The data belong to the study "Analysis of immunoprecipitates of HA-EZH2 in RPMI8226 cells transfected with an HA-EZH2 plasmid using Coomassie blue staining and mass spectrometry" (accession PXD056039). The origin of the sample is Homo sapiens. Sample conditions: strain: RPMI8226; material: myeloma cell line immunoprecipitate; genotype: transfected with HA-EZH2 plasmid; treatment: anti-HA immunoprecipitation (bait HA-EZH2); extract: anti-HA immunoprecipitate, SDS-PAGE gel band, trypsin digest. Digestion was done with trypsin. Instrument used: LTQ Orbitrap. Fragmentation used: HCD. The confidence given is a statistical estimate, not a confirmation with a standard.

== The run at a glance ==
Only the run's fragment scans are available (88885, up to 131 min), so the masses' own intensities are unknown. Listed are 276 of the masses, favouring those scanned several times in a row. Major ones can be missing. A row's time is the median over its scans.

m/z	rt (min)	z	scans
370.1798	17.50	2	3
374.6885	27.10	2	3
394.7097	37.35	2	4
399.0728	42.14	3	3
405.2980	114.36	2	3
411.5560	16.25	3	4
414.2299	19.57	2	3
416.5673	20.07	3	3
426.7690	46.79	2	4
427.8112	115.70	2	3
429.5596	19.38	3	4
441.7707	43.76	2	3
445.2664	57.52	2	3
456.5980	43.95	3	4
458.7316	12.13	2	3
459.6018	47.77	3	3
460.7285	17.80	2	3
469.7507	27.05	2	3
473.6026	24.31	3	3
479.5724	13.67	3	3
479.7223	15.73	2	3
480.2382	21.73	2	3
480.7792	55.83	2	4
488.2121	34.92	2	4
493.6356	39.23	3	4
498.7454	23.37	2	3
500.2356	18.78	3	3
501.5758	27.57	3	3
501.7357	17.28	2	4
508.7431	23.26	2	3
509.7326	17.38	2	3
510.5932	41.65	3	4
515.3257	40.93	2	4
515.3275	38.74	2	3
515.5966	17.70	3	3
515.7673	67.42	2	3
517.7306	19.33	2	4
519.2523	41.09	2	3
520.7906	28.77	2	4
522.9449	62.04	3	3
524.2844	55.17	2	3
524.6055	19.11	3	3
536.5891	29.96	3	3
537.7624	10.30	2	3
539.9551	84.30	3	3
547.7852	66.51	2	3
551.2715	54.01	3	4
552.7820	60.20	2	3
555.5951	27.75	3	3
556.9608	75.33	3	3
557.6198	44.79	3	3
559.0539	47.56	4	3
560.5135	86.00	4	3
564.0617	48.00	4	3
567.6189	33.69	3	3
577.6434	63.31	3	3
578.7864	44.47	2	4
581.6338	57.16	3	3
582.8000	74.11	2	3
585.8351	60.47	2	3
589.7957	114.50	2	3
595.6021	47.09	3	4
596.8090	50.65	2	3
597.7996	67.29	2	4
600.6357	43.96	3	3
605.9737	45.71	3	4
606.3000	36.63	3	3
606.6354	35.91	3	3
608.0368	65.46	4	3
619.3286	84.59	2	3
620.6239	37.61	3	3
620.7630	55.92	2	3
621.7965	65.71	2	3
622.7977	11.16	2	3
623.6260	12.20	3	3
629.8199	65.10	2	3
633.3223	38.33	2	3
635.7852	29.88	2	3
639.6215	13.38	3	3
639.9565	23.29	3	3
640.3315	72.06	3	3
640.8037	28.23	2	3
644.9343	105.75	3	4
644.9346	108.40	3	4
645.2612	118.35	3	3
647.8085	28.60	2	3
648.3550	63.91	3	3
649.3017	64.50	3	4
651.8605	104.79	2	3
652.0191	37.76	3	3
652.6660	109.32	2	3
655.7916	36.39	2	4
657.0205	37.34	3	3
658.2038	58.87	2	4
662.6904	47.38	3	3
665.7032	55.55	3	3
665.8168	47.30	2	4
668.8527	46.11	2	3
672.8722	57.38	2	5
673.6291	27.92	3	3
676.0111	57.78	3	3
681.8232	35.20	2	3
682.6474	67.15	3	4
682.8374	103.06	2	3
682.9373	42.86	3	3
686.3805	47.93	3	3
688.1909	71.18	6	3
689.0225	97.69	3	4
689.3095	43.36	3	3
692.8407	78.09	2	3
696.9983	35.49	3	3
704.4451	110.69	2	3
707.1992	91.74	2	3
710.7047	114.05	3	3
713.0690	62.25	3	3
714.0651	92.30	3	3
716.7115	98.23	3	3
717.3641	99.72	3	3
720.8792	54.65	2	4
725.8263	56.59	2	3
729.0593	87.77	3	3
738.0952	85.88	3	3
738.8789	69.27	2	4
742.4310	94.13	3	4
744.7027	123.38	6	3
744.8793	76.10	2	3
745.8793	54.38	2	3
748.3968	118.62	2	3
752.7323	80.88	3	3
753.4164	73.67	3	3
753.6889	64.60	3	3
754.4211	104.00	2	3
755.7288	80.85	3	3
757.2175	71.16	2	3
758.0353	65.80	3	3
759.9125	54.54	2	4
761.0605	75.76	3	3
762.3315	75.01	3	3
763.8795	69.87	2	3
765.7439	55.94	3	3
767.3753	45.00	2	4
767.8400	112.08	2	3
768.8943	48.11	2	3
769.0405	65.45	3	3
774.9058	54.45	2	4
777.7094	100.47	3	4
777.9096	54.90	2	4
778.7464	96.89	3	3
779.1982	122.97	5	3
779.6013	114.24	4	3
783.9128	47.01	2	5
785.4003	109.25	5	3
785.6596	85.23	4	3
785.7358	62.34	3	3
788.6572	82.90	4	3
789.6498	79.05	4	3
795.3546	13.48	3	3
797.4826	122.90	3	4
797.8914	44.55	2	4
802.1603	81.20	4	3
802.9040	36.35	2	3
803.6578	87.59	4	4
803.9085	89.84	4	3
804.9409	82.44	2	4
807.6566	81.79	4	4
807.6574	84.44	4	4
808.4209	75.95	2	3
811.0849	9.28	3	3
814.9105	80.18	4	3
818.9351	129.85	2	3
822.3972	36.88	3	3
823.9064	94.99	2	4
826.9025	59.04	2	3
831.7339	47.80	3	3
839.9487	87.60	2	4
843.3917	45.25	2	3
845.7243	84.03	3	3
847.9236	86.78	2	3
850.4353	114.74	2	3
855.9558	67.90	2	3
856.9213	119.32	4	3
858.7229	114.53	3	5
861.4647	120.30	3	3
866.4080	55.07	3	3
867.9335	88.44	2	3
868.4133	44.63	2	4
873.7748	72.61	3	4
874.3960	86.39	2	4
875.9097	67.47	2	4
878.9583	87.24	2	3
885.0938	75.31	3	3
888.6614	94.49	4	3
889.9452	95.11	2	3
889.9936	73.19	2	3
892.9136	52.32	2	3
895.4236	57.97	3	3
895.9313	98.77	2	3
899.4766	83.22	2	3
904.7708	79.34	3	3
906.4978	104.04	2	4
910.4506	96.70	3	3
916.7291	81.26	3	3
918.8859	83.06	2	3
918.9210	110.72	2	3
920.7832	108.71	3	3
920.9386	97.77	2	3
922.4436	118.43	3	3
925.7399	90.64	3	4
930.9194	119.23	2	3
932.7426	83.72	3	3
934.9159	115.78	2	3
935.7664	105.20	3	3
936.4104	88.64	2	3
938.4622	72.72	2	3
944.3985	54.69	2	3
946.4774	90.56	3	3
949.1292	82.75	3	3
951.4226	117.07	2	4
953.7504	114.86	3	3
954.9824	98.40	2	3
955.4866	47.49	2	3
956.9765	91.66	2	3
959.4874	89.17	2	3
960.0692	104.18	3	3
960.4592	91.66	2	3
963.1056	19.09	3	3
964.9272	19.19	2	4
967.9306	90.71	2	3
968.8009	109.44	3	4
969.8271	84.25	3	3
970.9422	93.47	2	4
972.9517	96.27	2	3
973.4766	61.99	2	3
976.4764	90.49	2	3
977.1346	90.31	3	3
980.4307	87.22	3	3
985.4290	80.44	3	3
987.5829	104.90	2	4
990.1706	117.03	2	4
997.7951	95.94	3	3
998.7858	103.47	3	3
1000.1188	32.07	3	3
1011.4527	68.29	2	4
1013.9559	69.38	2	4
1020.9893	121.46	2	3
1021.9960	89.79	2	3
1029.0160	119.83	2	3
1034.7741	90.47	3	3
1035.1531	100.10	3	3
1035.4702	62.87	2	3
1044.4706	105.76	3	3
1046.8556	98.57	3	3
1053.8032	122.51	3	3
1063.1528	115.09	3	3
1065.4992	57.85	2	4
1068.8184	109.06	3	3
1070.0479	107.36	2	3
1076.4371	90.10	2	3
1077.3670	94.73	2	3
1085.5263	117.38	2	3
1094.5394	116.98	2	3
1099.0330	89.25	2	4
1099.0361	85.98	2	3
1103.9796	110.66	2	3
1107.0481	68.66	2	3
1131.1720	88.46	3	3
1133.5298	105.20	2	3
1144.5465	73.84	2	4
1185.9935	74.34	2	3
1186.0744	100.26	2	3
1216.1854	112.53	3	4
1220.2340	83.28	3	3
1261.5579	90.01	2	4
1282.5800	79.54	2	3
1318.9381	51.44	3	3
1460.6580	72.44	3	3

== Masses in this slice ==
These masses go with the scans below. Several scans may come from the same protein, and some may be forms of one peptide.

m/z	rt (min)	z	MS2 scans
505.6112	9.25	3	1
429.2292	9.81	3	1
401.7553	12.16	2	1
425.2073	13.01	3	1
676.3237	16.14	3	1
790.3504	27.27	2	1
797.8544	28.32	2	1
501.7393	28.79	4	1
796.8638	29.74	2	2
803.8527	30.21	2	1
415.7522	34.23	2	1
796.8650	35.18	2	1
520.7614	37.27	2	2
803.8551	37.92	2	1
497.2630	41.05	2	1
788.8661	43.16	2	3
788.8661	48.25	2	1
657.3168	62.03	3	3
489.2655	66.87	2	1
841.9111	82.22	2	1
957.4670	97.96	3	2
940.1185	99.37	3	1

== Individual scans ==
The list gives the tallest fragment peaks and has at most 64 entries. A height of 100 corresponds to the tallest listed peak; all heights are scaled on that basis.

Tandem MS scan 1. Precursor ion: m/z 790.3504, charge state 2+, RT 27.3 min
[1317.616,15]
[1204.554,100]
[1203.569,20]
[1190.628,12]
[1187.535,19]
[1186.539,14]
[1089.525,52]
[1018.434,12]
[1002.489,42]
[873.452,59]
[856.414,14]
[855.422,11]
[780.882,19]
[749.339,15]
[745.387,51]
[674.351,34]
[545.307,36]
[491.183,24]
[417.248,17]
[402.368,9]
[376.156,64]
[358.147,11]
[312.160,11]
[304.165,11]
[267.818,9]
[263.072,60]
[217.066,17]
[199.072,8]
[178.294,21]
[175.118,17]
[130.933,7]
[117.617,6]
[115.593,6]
Interpreted peaks: [(175.12, "y1+"), (199.07, "b2-CH4SO+"), (263.07, "b2+"), (304.17, "y2+"), (312.16, "b3-CH4SO+"), (358.15, "b3-H2O+"), (376.16, "b3+"), (417.25, "y3+"), (491.18, "b4+"), (545.31, "y4+"), (674.35, "y5+"), (745.39, "y6+"), (856.41, "y7-NH3+"), (873.45, "y7+"), (1002.49, "y8+"), (1089.53, "y9+"), (1186.54, "y10-H2O+"), (1187.54, "y10-NH3+"), (1204.55, "y10+")]
Best hit: M(+15.99)DLN(+0.98)SEQAEQLER
Posterior probability: 99%
Protein: Protein FAM98B (FAM98B, Q52LJ0)

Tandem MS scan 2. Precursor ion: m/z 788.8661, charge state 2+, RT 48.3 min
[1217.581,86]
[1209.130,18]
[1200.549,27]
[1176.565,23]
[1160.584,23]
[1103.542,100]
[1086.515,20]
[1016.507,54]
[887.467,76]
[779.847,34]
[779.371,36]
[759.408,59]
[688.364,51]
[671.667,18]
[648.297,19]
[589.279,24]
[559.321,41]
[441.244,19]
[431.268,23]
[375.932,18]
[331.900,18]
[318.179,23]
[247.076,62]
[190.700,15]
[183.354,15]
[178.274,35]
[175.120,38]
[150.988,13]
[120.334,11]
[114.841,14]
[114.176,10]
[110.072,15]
Interpreted peaks: [(175.12, "y1+"), (247.08, "b2+"), (318.18, "y2+"), (431.27, "y3+"), (559.32, "y4+"), (688.36, "y5+"), (759.41, "y6+"), (887.47, "y7+"), (1016.51, "y8+"), (1086.52, "y9-NH3+"), (1103.54, "y9+"), (1200.55, "y10-NH3+"), (1217.58, "y10+")]
Best hit: MDLNSEQAEQLE(+14.02)R
Posterior probability: 90%
Protein: Protein FAM98B (FAM98B, Q52LJ0)

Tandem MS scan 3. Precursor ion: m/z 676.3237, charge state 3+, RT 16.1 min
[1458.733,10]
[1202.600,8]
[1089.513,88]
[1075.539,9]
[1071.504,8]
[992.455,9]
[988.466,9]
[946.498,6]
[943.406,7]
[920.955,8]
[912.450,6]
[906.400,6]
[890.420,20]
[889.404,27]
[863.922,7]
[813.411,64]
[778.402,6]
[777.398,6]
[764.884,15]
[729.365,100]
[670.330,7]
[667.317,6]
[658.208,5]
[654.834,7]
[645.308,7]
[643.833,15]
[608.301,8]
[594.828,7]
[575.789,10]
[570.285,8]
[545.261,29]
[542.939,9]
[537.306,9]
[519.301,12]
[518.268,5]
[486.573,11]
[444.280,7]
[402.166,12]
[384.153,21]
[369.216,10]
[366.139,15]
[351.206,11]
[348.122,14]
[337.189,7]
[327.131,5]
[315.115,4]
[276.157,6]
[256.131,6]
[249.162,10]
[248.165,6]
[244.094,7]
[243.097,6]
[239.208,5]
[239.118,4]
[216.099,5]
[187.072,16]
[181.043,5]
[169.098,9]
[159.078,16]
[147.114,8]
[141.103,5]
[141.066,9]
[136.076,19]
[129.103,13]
Interpreted peaks: [(129.10, "y1-H2O+"), (141.10, "internal-PA-CO"), (147.11, "y1+"), (159.08, "a2+"), (169.10, "internal-PA"), (187.07, "b2+"), (216.10, "a3+"), (244.09, "b3+"), (256.13, "internal-GTP"), (276.16, "y2+"), (337.19, "internal-PAPA"), (369.22, "internal-PASL"), (384.15, "b5-H2O+"), (402.17, "b5+"), (537.31, "internal-PAPASL"), (545.26, "y10++"), (670.33, "precursor-H2O+++"), (729.37, "y14++"), (764.88, "y15++"), (813.41, "y16++"), (912.45, "y19-NH3++"), (920.96, "y19++"), (992.46, "y9+"), (1071.50, "y10-H2O+"), (1089.51, "y10+"), (1202.60, "y11+")]
Best hit: GEGGTPAPASLPGGSKEEEEK
Posterior probability: 99%
Protein: Zinc finger protein 385A (ZNF385A, Q96PM9)

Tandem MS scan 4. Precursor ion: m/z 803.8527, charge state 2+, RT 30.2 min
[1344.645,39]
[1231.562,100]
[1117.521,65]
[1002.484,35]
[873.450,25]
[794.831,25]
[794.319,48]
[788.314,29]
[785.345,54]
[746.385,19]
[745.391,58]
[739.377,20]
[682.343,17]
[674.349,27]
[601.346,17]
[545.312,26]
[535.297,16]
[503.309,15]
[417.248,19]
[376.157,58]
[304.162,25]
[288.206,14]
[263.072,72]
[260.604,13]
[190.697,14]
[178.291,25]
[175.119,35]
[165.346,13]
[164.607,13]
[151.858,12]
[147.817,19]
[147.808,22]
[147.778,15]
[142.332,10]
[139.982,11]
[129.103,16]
Compared with scan 1, this peptide measures about 27.00 Da heavier. Shared peaks include scan 1's y1+, y2+, y3+, y4+, y5+, y6+, y7+ and y8+. Shifted by that mass: that scan's y10+ to 1231.56.
Interpreted peaks: [(175.12, "y1+"), (263.07, "b2+"), (304.16, "y2+"), (376.16, "b3+"), (417.25, "y3+"), (545.31, "y4+"), (674.35, "y5+"), (745.39, "y6+"), (873.45, "y7+"), (1002.48, "y8+"), (1117.52, "y9+"), (1231.56, "y10+"), (1344.65, "y11+")]
Best hit: M(+15.99)DLNS(+27.99)EQAEQLER
Posterior probability: 90%
Protein: Protein FAM98B (FAM98B, Q52LJ0)

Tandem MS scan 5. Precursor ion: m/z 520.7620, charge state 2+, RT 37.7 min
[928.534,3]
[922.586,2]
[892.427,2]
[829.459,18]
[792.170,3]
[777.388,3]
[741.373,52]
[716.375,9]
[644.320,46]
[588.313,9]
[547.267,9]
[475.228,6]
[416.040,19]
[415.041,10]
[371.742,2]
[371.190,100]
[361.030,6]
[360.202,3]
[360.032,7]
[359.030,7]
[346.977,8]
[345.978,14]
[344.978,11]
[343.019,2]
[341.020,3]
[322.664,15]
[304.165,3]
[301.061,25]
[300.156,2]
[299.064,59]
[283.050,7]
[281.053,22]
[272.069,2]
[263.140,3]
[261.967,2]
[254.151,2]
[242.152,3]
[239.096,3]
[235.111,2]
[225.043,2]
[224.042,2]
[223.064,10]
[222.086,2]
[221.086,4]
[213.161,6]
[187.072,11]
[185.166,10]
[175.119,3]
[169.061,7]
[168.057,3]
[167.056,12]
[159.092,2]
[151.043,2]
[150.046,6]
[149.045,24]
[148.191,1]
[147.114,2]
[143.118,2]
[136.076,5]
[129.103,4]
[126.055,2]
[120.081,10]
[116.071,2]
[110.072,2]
Interpreted peaks: [(159.09, "immonium W"), (169.06, "b2-H2O+"), (175.12, "y1+"), (187.07, "b2+"), (300.16, "b3+"), (304.17, "y2+"), (322.66, "y5++"), (371.19, "y6++"), (547.27, "y4+"), (644.32, "y5+"), (741.37, "y6+")]
Best hit: EGLPPGWER
Posterior probability: 99%
Protein: Protein salvador homolog 1 (SAV1, Q9H4B6)
Apparently also in the isolation window: IVLQIDNAR [z=2] - b2+ 213.16, y3+ 360.20, y4+ 475.23, y5+ 588.31, y6+ 716.38, y7+ 829.46, y8+ 928.53

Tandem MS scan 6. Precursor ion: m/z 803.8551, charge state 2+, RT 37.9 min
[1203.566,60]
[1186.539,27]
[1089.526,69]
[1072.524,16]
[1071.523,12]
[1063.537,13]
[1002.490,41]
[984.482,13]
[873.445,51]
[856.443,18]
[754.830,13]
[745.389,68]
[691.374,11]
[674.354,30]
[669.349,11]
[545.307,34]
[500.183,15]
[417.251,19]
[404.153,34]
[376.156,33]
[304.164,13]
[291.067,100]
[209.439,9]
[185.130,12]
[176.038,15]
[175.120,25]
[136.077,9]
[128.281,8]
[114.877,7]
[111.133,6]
The same precursor as scan 4, but 8 min later. A modification may sit on another residue here, which would move the fragments between the two sites. Recurring here: scan 4's y1+, y2+, y3+, y4+, y5+, y6+, y7+ and y8+.
Interpreted peaks: [(175.12, "y1+"), (176.04, "b1+"), (291.07, "b2+"), (304.16, "y2+"), (376.16, "a3+"), (404.15, "b3+"), (417.25, "y3+"), (500.18, "b4-H2O+"), (545.31, "y4+"), (674.35, "y5+"), (745.39, "y6+"), (873.45, "y7+"), (984.48, "y8-H2O+"), (1002.49, "y8+"), (1071.52, "y9-H2O+"), (1089.53, "y9+"), (1186.54, "y10-NH3+"), (1203.57, "y10+")]
Best hit: (+27.99)-M(+15.99)DLNSEQAEQLER
Posterior probability: 90%
Protein: Protein FAM98B (FAM98B, Q52LJ0)

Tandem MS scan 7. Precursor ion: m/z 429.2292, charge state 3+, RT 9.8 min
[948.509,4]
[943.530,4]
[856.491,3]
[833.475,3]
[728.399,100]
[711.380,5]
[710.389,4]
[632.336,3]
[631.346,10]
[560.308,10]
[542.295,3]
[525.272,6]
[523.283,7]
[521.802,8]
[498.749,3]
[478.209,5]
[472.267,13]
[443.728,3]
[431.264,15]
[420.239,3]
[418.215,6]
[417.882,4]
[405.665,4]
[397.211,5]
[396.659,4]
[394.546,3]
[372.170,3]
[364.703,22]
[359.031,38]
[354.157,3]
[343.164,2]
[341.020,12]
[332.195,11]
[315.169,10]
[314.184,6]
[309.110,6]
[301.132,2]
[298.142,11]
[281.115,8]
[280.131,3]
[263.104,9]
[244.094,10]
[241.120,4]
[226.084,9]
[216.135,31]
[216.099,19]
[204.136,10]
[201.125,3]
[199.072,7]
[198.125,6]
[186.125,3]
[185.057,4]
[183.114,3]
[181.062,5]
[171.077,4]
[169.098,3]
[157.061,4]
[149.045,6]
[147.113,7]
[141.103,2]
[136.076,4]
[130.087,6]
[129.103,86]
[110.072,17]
Interpreted peaks: [(129.10, "y1-H2O+"), (130.09, "y1-NH3+"), (141.10, "internal-PA-CO"), (147.11, "y1+"), (169.10, "internal-PA"), (186.13, "y2-H2O+"), (204.14, "y2+"), (216.10, "a2+"), (216.14, "y4++"), (226.08, "b2-H2O+"), (244.09, "b2+"), (280.13, "internal-PAE-H2O"), (298.14, "internal-PAE"), (314.18, "y3-H2O+"), (315.17, "a3+"), (332.20, "y3+"), (343.16, "b3+"), (364.70, "y7++"), (397.21, "internal-PAEV"), (420.24, "y8-NH3++"), (431.26, "y4+"), (472.27, "y9++"), (521.80, "y10++"), (525.27, "internal-PAEVQ"), (542.30, "y5-H2O+"), (560.31, "y5+"), (631.35, "y6+"), (710.39, "y7-H2O+"), (728.40, "y7+"), (856.49, "y8+"), (943.53, "y9+")]
Best hit: NEVSKPAEVQGK
Posterior probability: 99%
Protein: Protein salvador homolog 1 (SAV1, Q9H4B6)

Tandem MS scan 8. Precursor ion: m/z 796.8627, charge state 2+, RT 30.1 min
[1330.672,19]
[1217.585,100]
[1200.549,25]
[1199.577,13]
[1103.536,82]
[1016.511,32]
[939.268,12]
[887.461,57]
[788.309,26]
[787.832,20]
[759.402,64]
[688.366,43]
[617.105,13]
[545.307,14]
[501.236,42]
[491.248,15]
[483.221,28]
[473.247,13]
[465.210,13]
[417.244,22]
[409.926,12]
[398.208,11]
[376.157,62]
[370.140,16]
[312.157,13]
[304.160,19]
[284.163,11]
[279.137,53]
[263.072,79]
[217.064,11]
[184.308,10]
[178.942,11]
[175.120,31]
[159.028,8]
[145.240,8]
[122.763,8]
Relative to scan 2, the neutral mass is about 15.99 Da heavier. Recurring here: scan 2's y1+, y5+, y6+, y7+, y8+, y9+ and y10+. Moved by the same mass: scan 2's b2+ to 263.07.
Interpreted peaks: [(175.12, "y1+"), (263.07, "b2+"), (304.16, "y2+"), (312.16, "b3-CH4SO+"), (376.16, "b3+"), (417.24, "y3+"), (545.31, "y4+"), (688.37, "y5+"), (759.40, "y6+"), (887.46, "y7+"), (1016.51, "y8+"), (1103.54, "y9+"), (1199.58, "y10-H2O+"), (1200.55, "y10-NH3+"), (1217.59, "y10+"), (1330.67, "y11+")]
Best hit: M(+15.99)DLNSEQAE(+14.02)QLER
Posterior probability: 90%
Protein: Protein FAM98B (FAM98B, Q52LJ0)

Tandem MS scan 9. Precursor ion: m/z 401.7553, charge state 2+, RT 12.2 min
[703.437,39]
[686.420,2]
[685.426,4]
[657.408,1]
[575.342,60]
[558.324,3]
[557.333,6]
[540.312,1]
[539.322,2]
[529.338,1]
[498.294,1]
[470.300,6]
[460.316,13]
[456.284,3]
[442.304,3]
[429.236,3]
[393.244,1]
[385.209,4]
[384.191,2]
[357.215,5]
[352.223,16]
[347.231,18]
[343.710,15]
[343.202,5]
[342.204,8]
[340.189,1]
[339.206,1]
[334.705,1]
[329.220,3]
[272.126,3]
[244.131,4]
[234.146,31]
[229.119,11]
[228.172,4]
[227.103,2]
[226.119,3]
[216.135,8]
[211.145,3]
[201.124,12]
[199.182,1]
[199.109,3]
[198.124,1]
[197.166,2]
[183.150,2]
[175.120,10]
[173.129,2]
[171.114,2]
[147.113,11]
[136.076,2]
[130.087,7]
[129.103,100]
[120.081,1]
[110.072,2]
Interpreted peaks: [(129.10, "y1-H2O+"), (130.09, "y1-NH3+"), (147.11, "y1+"), (173.13, "internal-LS-CO"), (201.12, "internal-LS"), (211.15, "b2-NH3+"), (216.14, "y2-H2O+"), (228.17, "b2+"), (229.12, "internal-DI"), (234.15, "y2+"), (244.13, "internal-KD"), (329.22, "y3-H2O+"), (342.20, "internal-DIL"), (343.20, "b3+"), (343.71, "y6-NH3++"), (347.23, "y3+"), (352.22, "y6++"), (357.22, "internal-KDI"), (393.24, "precursor-NH3++"), (429.24, "internal-DILS"), (442.30, "y4-H2O+"), (456.28, "b4+"), (460.32, "y4+"), (470.30, "internal-KDIL"), (557.33, "y5-H2O+"), (575.34, "y5+"), (685.43, "y6-H2O+"), (703.44, "y6+")]
Best hit: VKDILSK
Posterior probability: 99%
Protein: Protein FAM98B (FAM98B, Q52LJ0)

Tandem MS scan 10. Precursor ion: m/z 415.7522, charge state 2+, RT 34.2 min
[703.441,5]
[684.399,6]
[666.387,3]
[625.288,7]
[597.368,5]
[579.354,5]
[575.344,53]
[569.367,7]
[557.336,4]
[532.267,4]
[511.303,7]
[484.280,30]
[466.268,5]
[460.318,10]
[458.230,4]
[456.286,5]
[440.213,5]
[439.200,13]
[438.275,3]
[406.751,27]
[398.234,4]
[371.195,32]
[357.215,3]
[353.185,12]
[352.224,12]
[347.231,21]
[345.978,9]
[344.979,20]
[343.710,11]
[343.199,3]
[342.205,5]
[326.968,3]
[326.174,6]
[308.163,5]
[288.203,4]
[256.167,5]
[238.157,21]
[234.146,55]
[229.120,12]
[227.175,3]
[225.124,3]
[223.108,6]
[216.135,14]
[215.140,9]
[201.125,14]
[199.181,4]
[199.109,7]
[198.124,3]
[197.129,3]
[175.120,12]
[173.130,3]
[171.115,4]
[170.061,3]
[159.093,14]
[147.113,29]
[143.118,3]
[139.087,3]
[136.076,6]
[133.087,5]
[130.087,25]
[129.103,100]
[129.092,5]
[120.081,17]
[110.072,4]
Relative to scan 9, the neutral mass is about 27.99 Da heavier. Recurring here: that scan's y1+, y2+, y3+, y4+, y5+, y6+ and y6++. Shifted by that mass: scan 9's b2+ to 256.17, b3+ to 371.20, b4+ to 484.28.
Interpreted peaks: [(129.10, "y1-H2O+"), (130.09, "y1-NH3+"), (147.11, "y1+"), (173.13, "internal-LS-CO"), (199.18, "internal-IL-CO"), (201.13, "internal-LS"), (216.14, "y2-H2O+"), (227.18, "internal-IL"), (229.12, "internal-DI"), (234.15, "y2+"), (238.16, "b2-H2O+"), (256.17, "b2+"), (342.21, "internal-DIL"), (343.20, "a3+"), (343.71, "y6-NH3++"), (347.23, "y3+"), (352.22, "y6++"), (353.19, "b3-H2O+"), (357.22, "internal-KDI"), (371.20, "b3+"), (406.75, "precursor-H2O++"), (456.29, "a4+"), (460.32, "y4+"), (466.27, "b4-H2O+"), (484.28, "b4+"), (557.34, "y5-H2O+"), (569.37, "a5+"), (575.34, "y5+"), (579.35, "b5-H2O+"), (597.37, "b5+"), (666.39, "b6-H2O+"), (684.40, "b6+"), (703.44, "y6+")]
Best hit: (+27.99)-VKDILSK
Posterior probability: 80%
Protein: Protein FAM98B (FAM98B, Q52LJ0), if the peptide is right

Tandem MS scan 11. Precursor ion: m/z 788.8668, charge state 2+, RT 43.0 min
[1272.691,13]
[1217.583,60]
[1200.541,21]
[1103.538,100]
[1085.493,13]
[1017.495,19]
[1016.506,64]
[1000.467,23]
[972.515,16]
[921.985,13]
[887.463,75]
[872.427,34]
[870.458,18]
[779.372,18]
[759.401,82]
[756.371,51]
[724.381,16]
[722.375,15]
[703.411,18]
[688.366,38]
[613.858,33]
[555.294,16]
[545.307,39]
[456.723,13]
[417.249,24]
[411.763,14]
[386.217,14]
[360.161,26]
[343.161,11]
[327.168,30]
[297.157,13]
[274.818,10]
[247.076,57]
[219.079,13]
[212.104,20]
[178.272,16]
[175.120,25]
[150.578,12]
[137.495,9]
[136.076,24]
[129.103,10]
The same precursor as scan 2, but 5 min earlier. A modification may sit on another residue here, which would move the fragments between the two sites. The peaks in common include that scan's b2+, y1+, y5+, y6+, y7+, y8+, y9+ and y10+.
Interpreted peaks: [(175.12, "y1+"), (219.08, "a2+"), (247.08, "b2+"), (343.16, "internal-DLN"), (360.16, "b3+"), (417.25, "y3+"), (545.31, "y4+"), (688.37, "y5+"), (759.40, "y6+"), (887.46, "y7+"), (1016.51, "y8+"), (1103.54, "y9+"), (1217.58, "y10+")]
Best hit: MDLNSEQAE(+14.02)QLER
Posterior probability: 90%
Protein: Protein FAM98B (FAM98B, Q52LJ0)

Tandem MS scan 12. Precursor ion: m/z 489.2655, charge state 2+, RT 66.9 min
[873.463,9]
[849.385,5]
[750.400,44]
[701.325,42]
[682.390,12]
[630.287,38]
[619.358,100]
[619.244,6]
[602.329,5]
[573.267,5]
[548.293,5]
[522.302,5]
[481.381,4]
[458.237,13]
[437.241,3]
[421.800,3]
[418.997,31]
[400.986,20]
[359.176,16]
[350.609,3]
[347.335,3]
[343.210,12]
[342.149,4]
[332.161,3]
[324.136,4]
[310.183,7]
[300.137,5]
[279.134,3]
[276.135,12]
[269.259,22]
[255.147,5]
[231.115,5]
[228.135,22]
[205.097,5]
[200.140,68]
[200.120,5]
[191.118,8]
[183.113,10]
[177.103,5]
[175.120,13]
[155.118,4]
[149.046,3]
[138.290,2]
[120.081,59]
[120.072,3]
Interpreted peaks: [(120.08, "immonium F"), (175.12, "y1+"), (200.14, "a2+"), (228.14, "b2+"), (310.18, "y5++"), (332.16, "internal-PSF"), (342.15, "b3-NH3+"), (359.18, "b3+"), (522.30, "y4+"), (602.33, "y5-NH3+"), (619.36, "y5+"), (750.40, "y6+")]
Best hit: NLMPSFIR
Posterior probability: 98%
Protein: Protein salvador homolog 1 (SAV1, Q9H4B6)

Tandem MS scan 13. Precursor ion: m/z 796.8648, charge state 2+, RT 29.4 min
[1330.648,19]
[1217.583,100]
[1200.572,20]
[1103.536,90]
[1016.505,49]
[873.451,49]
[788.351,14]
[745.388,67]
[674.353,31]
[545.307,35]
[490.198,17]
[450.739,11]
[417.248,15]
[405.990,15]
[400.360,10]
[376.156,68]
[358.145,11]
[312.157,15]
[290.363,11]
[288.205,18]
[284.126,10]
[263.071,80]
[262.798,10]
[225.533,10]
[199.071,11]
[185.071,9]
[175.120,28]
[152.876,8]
Same precursor as scan 8. A modification may sit on another residue here, which would move the fragments between the two sites. Shared peaks include scan 8's b2+, b3+, y1+, y3+, y4+, y8+, y9+ and y10+.
Interpreted peaks: [(175.12, "y1+"), (199.07, "b2-CH4SO+"), (263.07, "b2+"), (312.16, "b3-CH4SO+"), (358.15, "b3-H2O+"), (376.16, "b3+"), (417.25, "y3+"), (490.20, "b4+"), (545.31, "y4+"), (674.35, "y5+"), (745.39, "y6+"), (788.35, "precursor-NH3++"), (873.45, "y7+"), (1016.51, "y8+"), (1103.54, "y9+"), (1217.58, "y10+")]
Best hit: M(+15.99)DLNSE(+14.02)QAEQLER
Posterior probability: 90%
Protein: Protein FAM98B (FAM98B, Q52LJ0)

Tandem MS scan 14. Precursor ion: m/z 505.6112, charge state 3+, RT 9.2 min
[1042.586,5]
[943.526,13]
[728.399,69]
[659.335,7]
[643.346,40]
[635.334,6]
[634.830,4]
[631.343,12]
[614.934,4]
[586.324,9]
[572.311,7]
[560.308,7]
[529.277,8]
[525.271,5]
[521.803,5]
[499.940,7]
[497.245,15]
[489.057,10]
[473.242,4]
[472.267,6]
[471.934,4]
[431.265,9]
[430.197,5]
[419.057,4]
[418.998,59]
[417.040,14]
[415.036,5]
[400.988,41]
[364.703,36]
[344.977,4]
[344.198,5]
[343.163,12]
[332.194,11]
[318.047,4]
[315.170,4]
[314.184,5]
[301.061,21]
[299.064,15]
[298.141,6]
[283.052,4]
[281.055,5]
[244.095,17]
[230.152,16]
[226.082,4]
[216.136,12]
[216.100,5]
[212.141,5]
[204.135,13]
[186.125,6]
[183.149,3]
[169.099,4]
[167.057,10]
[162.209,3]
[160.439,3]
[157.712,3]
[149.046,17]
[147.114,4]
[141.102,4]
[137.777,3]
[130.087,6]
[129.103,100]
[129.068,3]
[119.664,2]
Relative to scan 7, this peptide measures about 229.15 Da heavier. Shared peaks include scan 7's y4++, y5+, y6+, y7+, y7++, y9+, y9++ and y10++. Moved by the same mass: scan 7's b2+ to 473.24 (b4+ here), b3+ to 572.31 (b5+ here).
Interpreted peaks: [(129.10, "y1-H2O+"), (130.09, "y1-NH3+"), (141.10, "internal-PA-CO"), (147.11, "y1+"), (169.10, "internal-PA"), (186.13, "y2-H2O+"), (204.14, "y2+"), (212.14, "b2-H2O+"), (216.10, "internal-NE-CO"), (216.14, "y4++"), (226.08, "internal-NE-H2O"), (230.15, "b2+"), (244.10, "internal-NE"), (298.14, "internal-PAE"), (314.18, "y3-H2O+"), (315.17, "y3-NH3+"), (332.19, "y3+"), (343.16, "internal-NEV"), (344.20, "b3+"), (364.70, "y7++"), (430.20, "internal-NEVS"), (431.27, "y4+"), (471.93, "y13+++"), (472.27, "y9++"), (473.24, "b4+"), (499.94, "precursor-NH3+++"), (521.80, "y10++"), (525.27, "internal-PAEVQ"), (560.31, "y5+"), (572.31, "b5+"), (586.32, "y11++"), (631.34, "y6+"), (634.83, "y12-NH3++"), (643.35, "y12++"), (659.34, "b6+"), (728.40, "y7+"), (943.53, "y9+")]
Best hit: TKNEVSKPAEVQGK
Posterior probability: 99%
Protein: Protein salvador homolog 1 (SAV1, Q9H4B6)

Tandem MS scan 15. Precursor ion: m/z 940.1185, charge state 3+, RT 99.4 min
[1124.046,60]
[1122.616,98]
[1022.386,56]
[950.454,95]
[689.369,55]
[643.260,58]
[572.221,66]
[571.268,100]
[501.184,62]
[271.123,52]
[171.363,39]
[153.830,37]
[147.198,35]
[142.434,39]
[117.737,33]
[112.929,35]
Interpreted peaks: [(271.12, "b2-NH3+"), (571.27, "b5+"), (950.45, "b9+"), (1122.62, "y10+"), (1124.05, "y21++")]
Best hit: MRGPEPGPQPTM(+15.99)EGDVLDTLEALGYK selected as M+1
Posterior probability: 60%
Protein: Protein FAM98B (FAM98B, Q52LJ0), if the peptide is right

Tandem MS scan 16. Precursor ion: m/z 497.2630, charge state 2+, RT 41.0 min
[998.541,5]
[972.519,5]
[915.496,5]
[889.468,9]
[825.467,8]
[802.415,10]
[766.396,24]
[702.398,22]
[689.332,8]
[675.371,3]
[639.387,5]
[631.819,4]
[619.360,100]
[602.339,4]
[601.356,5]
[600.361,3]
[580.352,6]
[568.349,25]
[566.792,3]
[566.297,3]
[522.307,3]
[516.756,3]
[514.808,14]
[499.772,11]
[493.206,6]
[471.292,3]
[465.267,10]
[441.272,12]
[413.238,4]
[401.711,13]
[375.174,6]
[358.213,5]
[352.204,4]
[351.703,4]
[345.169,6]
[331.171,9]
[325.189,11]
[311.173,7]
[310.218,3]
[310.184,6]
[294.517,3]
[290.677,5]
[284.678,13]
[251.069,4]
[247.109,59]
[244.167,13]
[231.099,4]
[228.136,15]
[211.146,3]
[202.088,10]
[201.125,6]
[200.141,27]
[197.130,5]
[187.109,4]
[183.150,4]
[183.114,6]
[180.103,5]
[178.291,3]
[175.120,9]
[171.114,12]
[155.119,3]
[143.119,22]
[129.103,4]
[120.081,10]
Compared with scan 12, this peptide measures about 16.00 Da heavier. The peaks in common include scan 12's b2+, y1+, y4+, y5+ and y5++. Moved by the same mass: that scan's b3+ to 375.17, y6+ to 766.40.
Interpreted peaks: [(120.08, "immonium F"), (175.12, "y1+"), (200.14, "a2+"), (228.14, "b2+"), (310.18, "y5++"), (311.17, "b3-CH4SO+"), (375.17, "b3+"), (465.27, "precursor-CH4SO++"), (522.31, "y4+"), (602.34, "y5-NH3+"), (619.36, "y5+"), (702.40, "y6-CH4SO+"), (766.40, "y6+")]
Best hit: NLM(+15.99)PSFIR
Posterior probability: 95%
Protein: Protein salvador homolog 1 (SAV1, Q9H4B6)

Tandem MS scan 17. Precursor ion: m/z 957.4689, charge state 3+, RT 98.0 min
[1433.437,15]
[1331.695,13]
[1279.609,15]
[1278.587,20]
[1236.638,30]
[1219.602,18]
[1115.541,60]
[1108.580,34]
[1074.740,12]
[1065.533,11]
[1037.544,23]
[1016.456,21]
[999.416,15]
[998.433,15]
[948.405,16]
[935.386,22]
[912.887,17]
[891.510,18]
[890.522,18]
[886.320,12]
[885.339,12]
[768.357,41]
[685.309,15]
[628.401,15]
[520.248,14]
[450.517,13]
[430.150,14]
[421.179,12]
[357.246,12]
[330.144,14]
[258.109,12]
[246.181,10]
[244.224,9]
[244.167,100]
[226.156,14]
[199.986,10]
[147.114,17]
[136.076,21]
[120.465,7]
Interpreted peaks: [(136.08, "immonium Y"), (147.11, "y1+"), (226.16, "y2-H2O+"), (244.17, "y2+"), (258.11, "internal-QE"), (330.14, "b3+"), (357.25, "y3+"), (628.40, "y6+"), (768.36, "b13++"), (1016.46, "b9+"), (1037.54, "y9+"), (1108.58, "y10+"), (1115.54, "b10+"), (1219.60, "y11-NH3+"), (1236.64, "y11+"), (1278.59, "b11+")]
Best hit: NSQLDKNSEVYQEVQAM(+15.99)FDTLGIPK
Posterior probability: 99%
Protein: Protein FAM98B (FAM98B, Q52LJ0)

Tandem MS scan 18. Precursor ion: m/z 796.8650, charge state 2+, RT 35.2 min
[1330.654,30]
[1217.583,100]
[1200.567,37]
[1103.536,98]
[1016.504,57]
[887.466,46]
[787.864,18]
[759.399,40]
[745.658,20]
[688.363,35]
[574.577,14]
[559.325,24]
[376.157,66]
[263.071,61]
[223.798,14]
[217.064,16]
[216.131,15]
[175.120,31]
Same precursor as scan 13, but 6 min later. A modification may sit on another residue here, which would move the fragments between the two sites. The peaks in common include scan 13's b2+, b3+, y1+, y8+, y9+ and y10+.
Interpreted peaks: [(175.12, "y1+"), (263.07, "b2+"), (376.16, "b3+"), (559.33, "y4+"), (688.36, "y5+"), (759.40, "y6+"), (787.86, "precursor-H2O++"), (887.47, "y7+"), (1016.50, "y8+"), (1103.54, "y9+"), (1200.57, "y10-NH3+"), (1217.58, "y10+"), (1330.65, "y11+")]
Best hit: M(+15.99)DLNSEQAEQLE(+14.02)R
Posterior probability: 80%
Protein: Protein FAM98B (FAM98B, Q52LJ0), if the peptide is right

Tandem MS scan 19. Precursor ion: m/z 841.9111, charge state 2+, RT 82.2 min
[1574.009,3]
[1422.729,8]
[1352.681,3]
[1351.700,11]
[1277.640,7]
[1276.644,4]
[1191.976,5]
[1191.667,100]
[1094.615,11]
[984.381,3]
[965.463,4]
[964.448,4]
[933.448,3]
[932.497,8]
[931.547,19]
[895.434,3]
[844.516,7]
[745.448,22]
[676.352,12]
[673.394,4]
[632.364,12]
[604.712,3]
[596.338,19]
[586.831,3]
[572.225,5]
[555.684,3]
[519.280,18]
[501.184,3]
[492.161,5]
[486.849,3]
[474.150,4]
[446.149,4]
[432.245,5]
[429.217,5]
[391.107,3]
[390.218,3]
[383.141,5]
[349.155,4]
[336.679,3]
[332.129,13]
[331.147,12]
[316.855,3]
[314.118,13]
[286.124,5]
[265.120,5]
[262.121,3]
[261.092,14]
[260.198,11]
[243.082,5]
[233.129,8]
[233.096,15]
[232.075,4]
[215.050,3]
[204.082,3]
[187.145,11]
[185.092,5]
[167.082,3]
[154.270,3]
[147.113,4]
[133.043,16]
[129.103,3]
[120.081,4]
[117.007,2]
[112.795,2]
Interpreted peaks: [(129.10, "y1-H2O+"), (133.04, "immonium C(cam)"), (147.11, "y1+"), (204.08, "internal-AC(+57.02)-CO"), (232.08, "internal-AC(+57.02)"), (233.10, "a2+"), (243.08, "b2-H2O+"), (260.20, "y2+"), (261.09, "b2+"), (314.12, "b3-H2O+"), (332.13, "b3+"), (432.25, "y4+"), (474.15, "b4-H2O+"), (492.16, "b4+"), (519.28, "y5+"), (596.34, "y11++"), (632.36, "y6+"), (673.39, "internal-PYSVLI"), (676.35, "y12++"), (745.45, "y7+"), (844.52, "y8+"), (931.55, "y9+"), (1094.62, "y10+"), (1191.67, "y11+"), (1351.70, "y12+"), (1422.73, "y13+")]
Best hit: EMAC(+57.02)PYSVLISGDIK
Posterior probability: 99%
Protein: Protein FAM98B (FAM98B, Q52LJ0)

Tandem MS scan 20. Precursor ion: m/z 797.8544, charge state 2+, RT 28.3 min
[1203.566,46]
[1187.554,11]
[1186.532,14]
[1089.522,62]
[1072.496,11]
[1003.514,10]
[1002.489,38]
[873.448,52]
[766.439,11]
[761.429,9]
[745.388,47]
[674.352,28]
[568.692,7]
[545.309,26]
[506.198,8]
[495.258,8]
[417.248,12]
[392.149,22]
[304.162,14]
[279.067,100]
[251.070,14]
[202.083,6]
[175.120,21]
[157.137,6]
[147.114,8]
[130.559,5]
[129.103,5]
Against scan 11, this peptide measures about 17.98 Da heavier. Shared peaks include scan 11's y1+, y3+ and y4+.
Interpreted peaks: [(175.12, "y1+"), (202.08, "internal-NS"), (251.07, "a2+"), (279.07, "b2+"), (304.16, "y2+"), (392.15, "b3+"), (417.25, "y3+"), (506.20, "b4+"), (545.31, "y4+"), (674.35, "y5+"), (745.39, "y6+"), (873.45, "y7+"), (1002.49, "y8+"), (1072.50, "y9-NH3+"), (1089.52, "y9+"), (1186.53, "y10-NH3+"), (1203.57, "y10+")]
Best hit: M(+31.99)DLNSEQAEQLER
Posterior probability: 90%
Protein: Protein FAM98B (FAM98B, Q52LJ0)

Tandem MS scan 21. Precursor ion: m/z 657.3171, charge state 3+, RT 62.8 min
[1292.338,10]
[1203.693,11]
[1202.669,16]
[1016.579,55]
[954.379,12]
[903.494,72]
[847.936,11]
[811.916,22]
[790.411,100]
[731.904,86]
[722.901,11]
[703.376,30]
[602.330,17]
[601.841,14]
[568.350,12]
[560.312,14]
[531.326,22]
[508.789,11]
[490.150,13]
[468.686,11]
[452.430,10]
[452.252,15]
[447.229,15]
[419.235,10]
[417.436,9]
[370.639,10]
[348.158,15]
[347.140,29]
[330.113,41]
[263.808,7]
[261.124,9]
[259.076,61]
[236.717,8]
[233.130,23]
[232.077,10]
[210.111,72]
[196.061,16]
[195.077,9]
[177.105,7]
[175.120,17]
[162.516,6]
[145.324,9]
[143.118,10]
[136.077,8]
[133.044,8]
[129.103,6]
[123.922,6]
Interpreted peaks: [(133.04, "immonium C(cam)"), (136.08, "immonium Y"), (175.12, "y1+"), (232.08, "internal-AC(+57.02)"), (233.13, "internal-PY-CO"), (259.08, "b2-H2O+"), (261.12, "internal-PY"), (330.11, "b3-H2O+"), (348.16, "internal-PYS"), (447.23, "internal-PYSV"), (452.25, "y8++"), (490.15, "b4-H2O+"), (508.79, "y9++"), (531.33, "y4+"), (560.31, "internal-PYSVL"), (601.84, "y11++"), (703.38, "y6+"), (722.90, "y13-H2O++"), (731.90, "y13++"), (790.41, "y7+"), (811.92, "y14++"), (903.49, "y8+"), (954.38, "b8+"), (1016.58, "y9+"), (1202.67, "y11+")]
Best hit: EM(+15.99)AC(+57.02)PYSVLISGDIKDR
Posterior probability: 99%
Protein: Protein FAM98B (FAM98B, Q52LJ0)

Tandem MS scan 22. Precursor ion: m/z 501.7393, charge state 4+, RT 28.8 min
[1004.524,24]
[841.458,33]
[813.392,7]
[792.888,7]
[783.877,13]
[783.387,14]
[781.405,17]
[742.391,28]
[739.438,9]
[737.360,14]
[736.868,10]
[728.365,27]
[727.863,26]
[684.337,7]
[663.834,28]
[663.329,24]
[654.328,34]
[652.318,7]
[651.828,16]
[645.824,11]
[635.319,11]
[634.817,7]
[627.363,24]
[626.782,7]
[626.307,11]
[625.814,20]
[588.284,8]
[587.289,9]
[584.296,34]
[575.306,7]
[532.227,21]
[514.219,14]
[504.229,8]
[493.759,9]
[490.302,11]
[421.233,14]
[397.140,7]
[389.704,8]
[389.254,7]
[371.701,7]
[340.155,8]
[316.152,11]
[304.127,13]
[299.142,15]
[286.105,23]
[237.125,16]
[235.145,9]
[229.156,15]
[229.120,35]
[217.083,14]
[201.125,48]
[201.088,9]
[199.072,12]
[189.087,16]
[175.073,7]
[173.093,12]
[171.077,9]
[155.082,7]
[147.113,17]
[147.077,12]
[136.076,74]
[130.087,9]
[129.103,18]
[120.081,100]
Interpreted peaks: [(120.08, "immonium F"), (129.10, "y1-H2O+"), (130.09, "y1-NH3+"), (136.08, "immonium Y"), (147.08, "internal-SS-CO"), (147.11, "y1+"), (175.07, "internal-SS"), (189.09, "internal-ES-CO"), (199.07, "internal-ES-H2O"), (201.13, "a2+"), (217.08, "internal-ES"), (229.12, "b2+"), (316.15, "b3+"), (371.70, "y6++"), (389.25, "y3+"), (421.23, "y7++"), (490.30, "y4+"), (493.76, "y8-H2O++"), (514.22, "b5-H2O+"), (532.23, "b5+"), (584.30, "y9++"), (625.81, "y10-H2O++"), (626.31, "y10-NH3++"), (627.36, "y5+"), (634.82, "y10++"), (635.32, "y10++ isotope"), (654.33, "y11-H2O++"), (663.33, "y11++"), (663.83, "y11++ isotope"), (727.86, "y12-H2O++"), (728.37, "y12-H2O++ isotope"), (736.87, "y12++"), (742.39, "y6+"), (841.46, "y7+"), (1004.52, "y8+")]
Best hit: VESSEFGTYYVDHTNKK
Posterior probability: 99%
Protein: Protein salvador homolog 1 (SAV1, Q9H4B6)

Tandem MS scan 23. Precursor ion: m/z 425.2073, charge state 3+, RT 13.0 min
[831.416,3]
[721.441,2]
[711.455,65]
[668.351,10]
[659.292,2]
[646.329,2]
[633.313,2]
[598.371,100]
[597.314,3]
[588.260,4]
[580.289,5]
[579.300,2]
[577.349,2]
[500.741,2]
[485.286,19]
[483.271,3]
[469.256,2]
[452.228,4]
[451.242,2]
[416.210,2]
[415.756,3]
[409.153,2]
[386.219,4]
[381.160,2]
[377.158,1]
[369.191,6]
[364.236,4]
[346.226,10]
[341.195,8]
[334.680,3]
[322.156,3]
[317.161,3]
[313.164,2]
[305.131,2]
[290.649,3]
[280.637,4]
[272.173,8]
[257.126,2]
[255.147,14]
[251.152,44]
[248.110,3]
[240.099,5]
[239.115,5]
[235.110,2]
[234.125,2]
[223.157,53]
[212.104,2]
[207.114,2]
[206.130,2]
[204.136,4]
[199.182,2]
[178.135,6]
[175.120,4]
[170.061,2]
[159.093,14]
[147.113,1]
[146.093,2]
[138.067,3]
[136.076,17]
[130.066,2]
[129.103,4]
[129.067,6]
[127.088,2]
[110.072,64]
Interpreted peaks: [(110.07, "immonium H"), (129.10, "y1-H2O+"), (136.08, "immonium Y"), (147.11, "y1+"), (159.09, "immonium W"), (204.14, "y2+"), (239.12, "b2-H2O+"), (240.10, "b2-NH3+"), (257.13, "b2+"), (290.65, "y5-NH3++"), (334.68, "y6++"), (341.20, "y3+"), (416.21, "y7++"), (451.24, "y4-H2O+"), (452.23, "y4-NH3+"), (469.26, "y4+"), (500.74, "y8-NH3++"), (580.29, "y5-NH3+"), (588.26, "b4-H2O+"), (597.31, "y5+"), (659.29, "b5-H2O+"), (668.35, "y6+"), (831.42, "y7+")]
Best hit: QQWYAQQHGK
Posterior probability: 99%
Protein: Protein salvador homolog 1 (SAV1, Q9H4B6)
Apparently also in the isolation window: HLLVNPR [z=2] - y1+ 175.12, b2+ 251.15, y2+ 272.17, b3+ 364.24, y3+ 386.22, y4+ 485.29, b5+ 577.35, y5+ 598.37, y6+ 711.46

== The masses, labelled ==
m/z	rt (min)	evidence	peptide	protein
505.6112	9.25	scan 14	TKNEVSKPAEVQGK	SAV1
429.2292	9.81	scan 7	NEVSKPAEVQGK	SAV1
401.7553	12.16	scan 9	VKDILSK	FAM98B
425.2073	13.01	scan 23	QQWYAQQHGK	SAV1
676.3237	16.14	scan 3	GEGGTPAPASLPGGSKEEEEK	ZNF385A
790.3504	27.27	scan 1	M(+15.99)DLN(+0.98)SEQAEQLER	FAM98B
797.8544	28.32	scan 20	M(+31.99)DLNSEQAEQLER	FAM98B
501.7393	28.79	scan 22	VESSEFGTYYVDHTNKK	SAV1
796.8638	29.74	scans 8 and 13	M(+15.99)DLNSEQAE(+14.02)QLER	FAM98B
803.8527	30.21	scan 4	M(+15.99)DLNS(+27.99)EQAEQLER	FAM98B
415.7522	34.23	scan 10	(+27.99)-VKDILSK (uncertain)	FAM98B, if the peptide is right
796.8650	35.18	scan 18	M(+15.99)DLNSEQAEQLE(+14.02)R (uncertain)	FAM98B, if the peptide is right
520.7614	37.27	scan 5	EGLPPGWER	SAV1
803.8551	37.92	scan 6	(+27.99)-M(+15.99)DLNSEQAEQLER	FAM98B
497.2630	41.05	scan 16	NLM(+15.99)PSFIR	SAV1
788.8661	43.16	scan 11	MDLNSEQAE(+14.02)QLER	FAM98B
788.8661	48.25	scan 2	MDLNSEQAEQLE(+14.02)R	FAM98B
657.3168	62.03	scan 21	EM(+15.99)AC(+57.02)PYSVLISGDIKDR	FAM98B
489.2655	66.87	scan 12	NLMPSFIR	SAV1
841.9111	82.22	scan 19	EMAC(+57.02)PYSVLISGDIK	FAM98B
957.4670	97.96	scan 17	NSQLDKNSEVYQEVQAM(+15.99)FDTLGIPK	FAM98B
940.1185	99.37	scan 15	MRGPEPGPQPTM(+15.99)EGDVLDTLEALGYK selected as M+1 (uncertain)	FAM98B, if the peptide is right

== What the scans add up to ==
- Scans 1, 2, 4, 6, 8, 9, 11, 13, 17, 19, 20 and 21: 5 peptides of Protein FAM98B (FAM98B, Q52LJ0). These scans cover residues 90-106, 137-161, 178-184 and 197-209 of its 433 residues. Scans 10, 15 and 18 may belong here too.
- Scans 5, 7, 12, 14, 16, 22 and 23: 6 peptides of Protein salvador homolog 1 (SAV1, Q9H4B6). These scans cover residues 7-20, 32-39, 234-259 and 372-381 of its 383 residues.